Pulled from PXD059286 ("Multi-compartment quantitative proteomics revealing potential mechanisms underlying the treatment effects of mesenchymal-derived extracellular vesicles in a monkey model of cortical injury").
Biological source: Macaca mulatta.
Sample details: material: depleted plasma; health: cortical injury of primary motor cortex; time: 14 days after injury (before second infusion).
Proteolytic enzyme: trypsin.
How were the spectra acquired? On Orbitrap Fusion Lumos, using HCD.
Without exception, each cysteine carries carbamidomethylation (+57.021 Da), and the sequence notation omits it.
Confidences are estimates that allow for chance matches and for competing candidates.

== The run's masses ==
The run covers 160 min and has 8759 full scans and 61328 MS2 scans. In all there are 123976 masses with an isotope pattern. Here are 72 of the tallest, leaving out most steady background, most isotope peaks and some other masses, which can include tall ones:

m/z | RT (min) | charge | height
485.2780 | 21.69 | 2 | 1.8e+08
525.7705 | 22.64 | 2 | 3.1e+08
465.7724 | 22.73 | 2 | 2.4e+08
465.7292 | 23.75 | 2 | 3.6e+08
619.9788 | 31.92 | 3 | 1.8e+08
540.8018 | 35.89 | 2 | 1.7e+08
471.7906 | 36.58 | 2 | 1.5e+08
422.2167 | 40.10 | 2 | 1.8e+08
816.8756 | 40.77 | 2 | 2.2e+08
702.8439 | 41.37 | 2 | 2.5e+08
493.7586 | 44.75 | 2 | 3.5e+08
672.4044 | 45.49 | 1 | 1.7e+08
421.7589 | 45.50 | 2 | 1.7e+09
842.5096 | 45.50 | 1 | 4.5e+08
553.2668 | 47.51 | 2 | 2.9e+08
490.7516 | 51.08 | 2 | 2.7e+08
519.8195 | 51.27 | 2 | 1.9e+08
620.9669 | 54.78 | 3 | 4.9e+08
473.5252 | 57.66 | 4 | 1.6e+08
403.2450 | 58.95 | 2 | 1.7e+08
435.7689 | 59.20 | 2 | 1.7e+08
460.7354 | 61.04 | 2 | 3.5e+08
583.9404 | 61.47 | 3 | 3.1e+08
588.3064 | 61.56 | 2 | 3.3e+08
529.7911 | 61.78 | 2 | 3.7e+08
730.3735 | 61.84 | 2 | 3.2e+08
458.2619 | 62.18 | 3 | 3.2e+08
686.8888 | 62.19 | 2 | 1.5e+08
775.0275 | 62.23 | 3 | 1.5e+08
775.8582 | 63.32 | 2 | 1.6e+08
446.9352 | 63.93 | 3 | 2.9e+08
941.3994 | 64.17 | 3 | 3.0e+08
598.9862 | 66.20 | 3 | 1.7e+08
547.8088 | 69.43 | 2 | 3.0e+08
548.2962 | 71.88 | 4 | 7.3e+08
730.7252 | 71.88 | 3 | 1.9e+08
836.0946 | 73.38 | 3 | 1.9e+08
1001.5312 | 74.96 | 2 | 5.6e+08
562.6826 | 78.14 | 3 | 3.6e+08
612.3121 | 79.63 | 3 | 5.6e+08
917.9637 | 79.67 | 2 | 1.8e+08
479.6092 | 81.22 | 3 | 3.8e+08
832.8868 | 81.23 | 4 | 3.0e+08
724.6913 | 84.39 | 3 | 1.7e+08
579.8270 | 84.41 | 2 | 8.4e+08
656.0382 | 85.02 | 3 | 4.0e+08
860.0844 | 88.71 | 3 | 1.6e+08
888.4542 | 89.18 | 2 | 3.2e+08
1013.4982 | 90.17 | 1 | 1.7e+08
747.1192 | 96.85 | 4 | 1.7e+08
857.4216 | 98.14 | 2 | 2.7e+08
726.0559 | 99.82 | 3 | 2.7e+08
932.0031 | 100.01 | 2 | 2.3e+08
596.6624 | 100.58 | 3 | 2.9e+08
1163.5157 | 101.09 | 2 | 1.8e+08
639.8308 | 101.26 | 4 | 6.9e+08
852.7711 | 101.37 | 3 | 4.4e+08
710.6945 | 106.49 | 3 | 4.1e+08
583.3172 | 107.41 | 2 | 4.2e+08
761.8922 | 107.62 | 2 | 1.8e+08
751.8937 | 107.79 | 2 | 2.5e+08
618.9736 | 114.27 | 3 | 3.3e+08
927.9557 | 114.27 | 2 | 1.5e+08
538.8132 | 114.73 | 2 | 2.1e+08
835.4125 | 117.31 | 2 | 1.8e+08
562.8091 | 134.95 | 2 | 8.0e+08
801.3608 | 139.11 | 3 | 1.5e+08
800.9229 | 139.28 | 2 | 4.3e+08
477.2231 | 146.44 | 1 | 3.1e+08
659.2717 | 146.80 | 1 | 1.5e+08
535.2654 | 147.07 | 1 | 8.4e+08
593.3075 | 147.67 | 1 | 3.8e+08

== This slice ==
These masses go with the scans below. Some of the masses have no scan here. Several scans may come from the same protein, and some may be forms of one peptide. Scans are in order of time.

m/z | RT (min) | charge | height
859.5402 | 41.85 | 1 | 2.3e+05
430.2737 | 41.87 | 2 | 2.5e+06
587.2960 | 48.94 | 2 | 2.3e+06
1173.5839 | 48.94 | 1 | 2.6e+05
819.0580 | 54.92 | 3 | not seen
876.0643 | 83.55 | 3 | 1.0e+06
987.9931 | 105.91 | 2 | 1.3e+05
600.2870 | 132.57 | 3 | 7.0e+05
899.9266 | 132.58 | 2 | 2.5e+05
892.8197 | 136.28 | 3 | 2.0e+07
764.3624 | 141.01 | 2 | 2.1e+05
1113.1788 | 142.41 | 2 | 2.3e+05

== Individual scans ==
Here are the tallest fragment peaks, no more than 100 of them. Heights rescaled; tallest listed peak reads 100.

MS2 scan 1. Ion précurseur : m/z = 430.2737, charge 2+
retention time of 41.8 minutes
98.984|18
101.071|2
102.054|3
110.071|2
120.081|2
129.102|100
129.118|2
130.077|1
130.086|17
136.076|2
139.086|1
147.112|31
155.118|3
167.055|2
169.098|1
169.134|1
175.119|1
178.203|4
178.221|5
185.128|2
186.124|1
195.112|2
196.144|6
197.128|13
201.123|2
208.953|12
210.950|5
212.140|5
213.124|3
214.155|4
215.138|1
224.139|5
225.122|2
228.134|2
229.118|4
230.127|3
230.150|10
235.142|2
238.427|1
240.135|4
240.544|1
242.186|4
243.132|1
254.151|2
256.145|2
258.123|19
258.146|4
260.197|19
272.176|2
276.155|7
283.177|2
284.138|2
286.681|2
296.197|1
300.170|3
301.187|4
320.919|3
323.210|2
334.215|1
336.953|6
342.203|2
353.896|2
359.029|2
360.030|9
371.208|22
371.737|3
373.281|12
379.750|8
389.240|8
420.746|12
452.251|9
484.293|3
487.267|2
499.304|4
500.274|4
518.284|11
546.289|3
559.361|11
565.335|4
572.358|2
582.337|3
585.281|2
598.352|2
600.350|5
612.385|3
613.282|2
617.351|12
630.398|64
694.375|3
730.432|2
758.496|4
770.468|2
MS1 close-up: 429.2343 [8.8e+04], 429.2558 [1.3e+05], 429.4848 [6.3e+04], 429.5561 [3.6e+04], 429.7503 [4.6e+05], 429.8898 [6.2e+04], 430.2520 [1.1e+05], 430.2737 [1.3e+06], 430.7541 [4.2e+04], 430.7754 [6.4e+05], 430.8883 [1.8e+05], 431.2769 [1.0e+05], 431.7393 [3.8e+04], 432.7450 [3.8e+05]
Explained peaks: y1-H2O 129.10, y1-NH3 130.09, y1 147.11, b2-H2O 212.14, b2-NH3 213.12, b2 230.15, y2-H2O 242.19, y2 260.20, b3-H2O 283.18, b3 301.19, internal-AWL 371.21, y3 373.28, y6 2+ 379.75, internal-AWLL 484.29, b4 487.27, internal-KAWL 499.30, y4 559.36, a5 572.36, b5-H2O 582.34, b5 600.35, y5 630.40, y6 758.50
Putative IDs:
- TKAWLLK, very strong, 99%

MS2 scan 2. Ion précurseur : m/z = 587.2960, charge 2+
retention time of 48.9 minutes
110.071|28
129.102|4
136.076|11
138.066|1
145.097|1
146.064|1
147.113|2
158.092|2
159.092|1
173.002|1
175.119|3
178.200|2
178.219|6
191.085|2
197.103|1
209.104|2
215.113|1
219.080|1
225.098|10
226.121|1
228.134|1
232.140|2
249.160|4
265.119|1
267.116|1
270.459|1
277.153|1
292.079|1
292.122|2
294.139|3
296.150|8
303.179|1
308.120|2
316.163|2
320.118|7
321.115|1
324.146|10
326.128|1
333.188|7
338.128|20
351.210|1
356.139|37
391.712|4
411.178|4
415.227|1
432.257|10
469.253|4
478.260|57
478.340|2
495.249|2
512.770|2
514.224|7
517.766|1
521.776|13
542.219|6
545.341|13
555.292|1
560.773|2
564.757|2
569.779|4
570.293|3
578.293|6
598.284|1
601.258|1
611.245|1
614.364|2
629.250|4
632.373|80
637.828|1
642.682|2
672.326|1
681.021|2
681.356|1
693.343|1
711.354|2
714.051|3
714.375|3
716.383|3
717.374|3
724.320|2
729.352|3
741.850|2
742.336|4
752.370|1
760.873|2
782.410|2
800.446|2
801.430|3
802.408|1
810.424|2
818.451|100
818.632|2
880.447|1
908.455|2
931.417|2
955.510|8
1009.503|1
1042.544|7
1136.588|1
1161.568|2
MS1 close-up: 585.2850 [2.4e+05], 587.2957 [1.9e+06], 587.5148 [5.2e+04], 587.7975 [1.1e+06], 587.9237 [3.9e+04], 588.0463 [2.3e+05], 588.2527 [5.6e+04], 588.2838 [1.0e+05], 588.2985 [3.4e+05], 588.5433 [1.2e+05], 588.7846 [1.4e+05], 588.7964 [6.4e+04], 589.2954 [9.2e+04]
Explained peaks: immonium H 110.07, y1-NH3 158.09, immonium W 159.09, y1 175.12, a2 191.09, internal-SH-CO 197.10, y2-NH3 215.11, b2 219.08, internal-SH 225.10, y2 232.14, internal-HW-CO 296.15, y3-NH3 316.16, internal-HW 324.15, y3 333.19, b3-H2O 338.13, b3 356.14, internal-SHW 411.18, y4-NH3 415.23, y4 432.26, y8-H2O 2+ 469.25, y8 2+ 478.26, y9-H2O 2+ 512.77, a4 514.22, y9 2+ 521.78, b4 542.22, y5 545.34, prec-H2O 2+ 578.29, a5 601.26, b5-H2O 611.25, y6-H2O 614.36, b5 629.25, y6 632.37, b6-H2O 724.32, b6 742.34, y7-H2O 800.45, y7-NH3 801.43, y7 818.45, y8 955.51, y9 1042.54
Putative IDs:
- MSHWSLVTGR, very strong, 99%

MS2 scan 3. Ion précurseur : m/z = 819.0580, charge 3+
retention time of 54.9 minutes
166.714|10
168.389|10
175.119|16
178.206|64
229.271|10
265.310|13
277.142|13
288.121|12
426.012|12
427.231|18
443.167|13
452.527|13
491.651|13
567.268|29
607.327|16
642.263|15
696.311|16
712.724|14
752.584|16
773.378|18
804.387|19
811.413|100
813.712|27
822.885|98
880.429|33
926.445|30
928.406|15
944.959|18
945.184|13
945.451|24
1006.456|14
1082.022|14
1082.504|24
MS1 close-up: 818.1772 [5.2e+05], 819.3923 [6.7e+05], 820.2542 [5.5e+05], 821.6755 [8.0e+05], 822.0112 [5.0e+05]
Explained peaks: none
Putative IDs: unassigned

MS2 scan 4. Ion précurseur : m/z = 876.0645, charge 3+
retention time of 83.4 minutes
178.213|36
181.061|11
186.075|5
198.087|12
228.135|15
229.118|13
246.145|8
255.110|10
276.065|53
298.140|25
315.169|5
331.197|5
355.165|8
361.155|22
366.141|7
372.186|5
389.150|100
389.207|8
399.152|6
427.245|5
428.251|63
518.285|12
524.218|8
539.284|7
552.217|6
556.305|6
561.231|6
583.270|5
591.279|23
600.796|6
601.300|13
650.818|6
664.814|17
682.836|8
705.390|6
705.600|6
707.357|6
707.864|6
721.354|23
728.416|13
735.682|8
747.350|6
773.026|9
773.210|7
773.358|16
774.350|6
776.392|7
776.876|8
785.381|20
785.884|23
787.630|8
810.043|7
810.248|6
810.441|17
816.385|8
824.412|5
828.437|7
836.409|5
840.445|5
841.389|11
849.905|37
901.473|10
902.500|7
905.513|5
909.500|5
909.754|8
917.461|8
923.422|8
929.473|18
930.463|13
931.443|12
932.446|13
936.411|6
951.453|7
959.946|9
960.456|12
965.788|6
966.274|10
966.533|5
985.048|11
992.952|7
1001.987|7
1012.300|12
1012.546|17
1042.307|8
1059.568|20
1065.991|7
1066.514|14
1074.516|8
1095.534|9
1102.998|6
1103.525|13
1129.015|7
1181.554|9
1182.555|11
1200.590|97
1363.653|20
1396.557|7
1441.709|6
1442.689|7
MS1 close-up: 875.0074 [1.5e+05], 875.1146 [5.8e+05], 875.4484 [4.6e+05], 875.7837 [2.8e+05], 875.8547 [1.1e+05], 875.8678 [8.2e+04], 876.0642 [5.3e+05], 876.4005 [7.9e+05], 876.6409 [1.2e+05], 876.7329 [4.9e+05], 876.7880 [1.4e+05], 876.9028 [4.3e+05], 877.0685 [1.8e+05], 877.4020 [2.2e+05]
Explained peaks: none
Putative IDs: unidentified
Some peaks fit a peptide that may have been co-isolated: CDIYPGEDFVQPPSK [z=2] - b2 276.07, y3 331.20, b3 389.15, y4 428.25, y5 556.31, y11 1200.59, y12 1363.65

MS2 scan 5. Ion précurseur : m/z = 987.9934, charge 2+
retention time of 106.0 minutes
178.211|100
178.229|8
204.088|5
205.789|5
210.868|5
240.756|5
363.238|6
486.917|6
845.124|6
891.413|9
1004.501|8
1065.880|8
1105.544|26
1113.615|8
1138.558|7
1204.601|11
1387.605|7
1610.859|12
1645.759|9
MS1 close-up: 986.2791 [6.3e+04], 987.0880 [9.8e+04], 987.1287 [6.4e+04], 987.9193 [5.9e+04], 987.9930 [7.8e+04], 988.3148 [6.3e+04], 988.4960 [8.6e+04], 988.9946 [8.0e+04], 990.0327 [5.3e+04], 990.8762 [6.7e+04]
Explained peaks: y8 891.41, y9 1004.50, y10 1105.54, y11 1204.60
Putative IDs:
- LTDPTGWVTIDENTGSIR, weak, 60%
- another sequence or form, weak, 40%

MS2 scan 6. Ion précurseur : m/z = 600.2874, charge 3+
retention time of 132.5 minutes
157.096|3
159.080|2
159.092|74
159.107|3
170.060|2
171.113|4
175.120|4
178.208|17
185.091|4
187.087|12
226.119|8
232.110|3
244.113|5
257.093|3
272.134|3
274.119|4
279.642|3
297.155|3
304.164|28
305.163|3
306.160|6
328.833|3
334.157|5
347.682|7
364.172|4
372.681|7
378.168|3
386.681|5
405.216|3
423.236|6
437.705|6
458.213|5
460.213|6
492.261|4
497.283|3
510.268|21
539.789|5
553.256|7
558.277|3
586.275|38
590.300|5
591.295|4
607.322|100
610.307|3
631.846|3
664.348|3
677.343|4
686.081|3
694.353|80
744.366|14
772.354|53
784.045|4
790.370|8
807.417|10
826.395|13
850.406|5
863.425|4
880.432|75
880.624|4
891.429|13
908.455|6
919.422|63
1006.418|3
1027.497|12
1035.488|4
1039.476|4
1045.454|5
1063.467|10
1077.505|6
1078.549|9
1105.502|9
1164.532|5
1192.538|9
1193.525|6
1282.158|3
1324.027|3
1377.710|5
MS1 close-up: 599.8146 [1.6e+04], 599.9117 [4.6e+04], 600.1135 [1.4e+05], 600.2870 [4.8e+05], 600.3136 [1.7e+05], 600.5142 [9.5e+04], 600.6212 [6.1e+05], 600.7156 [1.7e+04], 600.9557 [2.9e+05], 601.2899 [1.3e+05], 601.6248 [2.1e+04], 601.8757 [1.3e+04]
Explained peaks: internal-SP-CO 157.10, immonium W 159.09, y1 175.12, internal-SP 185.09, b2 272.13, internal-WS 274.12, y5 2+ 304.16, y2-NH3 305.16, internal-WF-CO 306.16, internal-WF 334.16, y6 2+ 347.68, b5-NH3 2+ 378.17, b5 2+ 386.68, y3 423.24, b3 458.21, b6 2+ 460.21, y4-H2O 492.26, y4 510.27, b7 2+ 553.26, a4 558.28, b4 586.28, y5-NH3 590.30, y5 607.32, y6 694.35, b5 772.35, y7 880.43, a6 891.43, b6 919.42, y8 1027.50, a7 1077.51, b7 1105.50, a8 1164.53, b8 1192.54
Putative IDs:
- DRWQWFWSPSTFR, very strong, 99%

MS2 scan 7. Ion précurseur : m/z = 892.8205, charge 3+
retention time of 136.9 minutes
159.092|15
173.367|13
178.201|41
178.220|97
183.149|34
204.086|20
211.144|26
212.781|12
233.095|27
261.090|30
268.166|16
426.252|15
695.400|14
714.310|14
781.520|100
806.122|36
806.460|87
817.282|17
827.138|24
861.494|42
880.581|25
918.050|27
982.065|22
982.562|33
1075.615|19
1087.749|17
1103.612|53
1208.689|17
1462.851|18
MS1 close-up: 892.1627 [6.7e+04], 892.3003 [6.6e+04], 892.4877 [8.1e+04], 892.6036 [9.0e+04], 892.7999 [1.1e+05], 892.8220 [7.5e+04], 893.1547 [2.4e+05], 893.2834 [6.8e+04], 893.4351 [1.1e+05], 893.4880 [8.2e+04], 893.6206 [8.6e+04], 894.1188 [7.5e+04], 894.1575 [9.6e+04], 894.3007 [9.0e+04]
Explained peaks: none
Putative IDs: no peptide assigned

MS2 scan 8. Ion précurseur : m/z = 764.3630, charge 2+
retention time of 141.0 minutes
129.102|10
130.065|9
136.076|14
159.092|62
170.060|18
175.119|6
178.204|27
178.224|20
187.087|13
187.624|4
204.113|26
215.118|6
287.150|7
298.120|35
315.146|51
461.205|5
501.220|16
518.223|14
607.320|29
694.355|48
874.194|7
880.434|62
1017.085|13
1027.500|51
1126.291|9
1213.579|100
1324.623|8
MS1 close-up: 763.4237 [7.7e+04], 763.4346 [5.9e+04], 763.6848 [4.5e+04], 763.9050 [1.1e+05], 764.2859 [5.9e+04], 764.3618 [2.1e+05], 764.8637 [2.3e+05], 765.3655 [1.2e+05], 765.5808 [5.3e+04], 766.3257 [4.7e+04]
Against scan 6, this peptide measures about 271.13 Da lighter. Shared peaks include that scan's y1, y5, y6, y7 and y8. Shifted by that mass: that scan's b4 to 315.15 (b2 here), b5 to 501.22 (b3 here).
Explained peaks: immonium W 159.09, y1 175.12, a2 287.15, b2-NH3 298.12, b2 315.15, b3 501.22, y5 607.32, y6 694.36, y7 880.43, y8 1027.50, y9 1213.58, y10-NH3 1324.62
Putative IDs:
- WQWFWSPSTFR, very strong, 99%

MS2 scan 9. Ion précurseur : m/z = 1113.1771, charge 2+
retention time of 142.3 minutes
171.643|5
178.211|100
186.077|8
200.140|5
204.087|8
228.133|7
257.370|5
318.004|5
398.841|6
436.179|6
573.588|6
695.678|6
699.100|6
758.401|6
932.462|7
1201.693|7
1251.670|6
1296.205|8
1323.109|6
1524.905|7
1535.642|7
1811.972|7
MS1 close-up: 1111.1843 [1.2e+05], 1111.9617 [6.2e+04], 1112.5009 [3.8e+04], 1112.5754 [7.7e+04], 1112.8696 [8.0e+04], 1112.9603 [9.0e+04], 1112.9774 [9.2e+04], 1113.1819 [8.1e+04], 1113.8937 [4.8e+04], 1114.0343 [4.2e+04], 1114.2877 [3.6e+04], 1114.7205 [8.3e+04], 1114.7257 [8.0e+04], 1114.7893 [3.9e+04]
Explained peaks: none
Putative IDs: no reliable match

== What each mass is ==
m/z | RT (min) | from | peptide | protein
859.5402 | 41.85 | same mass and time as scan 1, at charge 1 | TKAWLLK | APOC4
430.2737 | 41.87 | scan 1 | TKAWLLK | APOC4
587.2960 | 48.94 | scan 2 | MSHWSLVTGR | APOC4
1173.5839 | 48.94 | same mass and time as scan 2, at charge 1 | MSHWSLVTGR | APOC4
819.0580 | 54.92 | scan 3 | unknown | -
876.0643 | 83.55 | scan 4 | unknown | -
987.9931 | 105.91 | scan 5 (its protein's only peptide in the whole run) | LTDPTGWVTIDENTGSIR (uncertain) | DSC2, if the peptide is right (rests on one peptide)
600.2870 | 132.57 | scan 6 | DRWQWFWSPSTFR | APOC4
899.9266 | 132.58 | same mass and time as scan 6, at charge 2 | DRWQWFWSPSTFR | APOC4
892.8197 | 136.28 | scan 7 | unknown | -
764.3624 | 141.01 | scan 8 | WQWFWSPSTFR | APOC4
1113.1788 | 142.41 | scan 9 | unknown | -

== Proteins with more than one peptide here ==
- Scans 1, 2, 6 and 8: 4 peptides of Apolipoprotein C-IV (APOC4, A0A5F8A7J9). These scans cover residues 44-53, 67-79 and 97-103 of its 127 residues.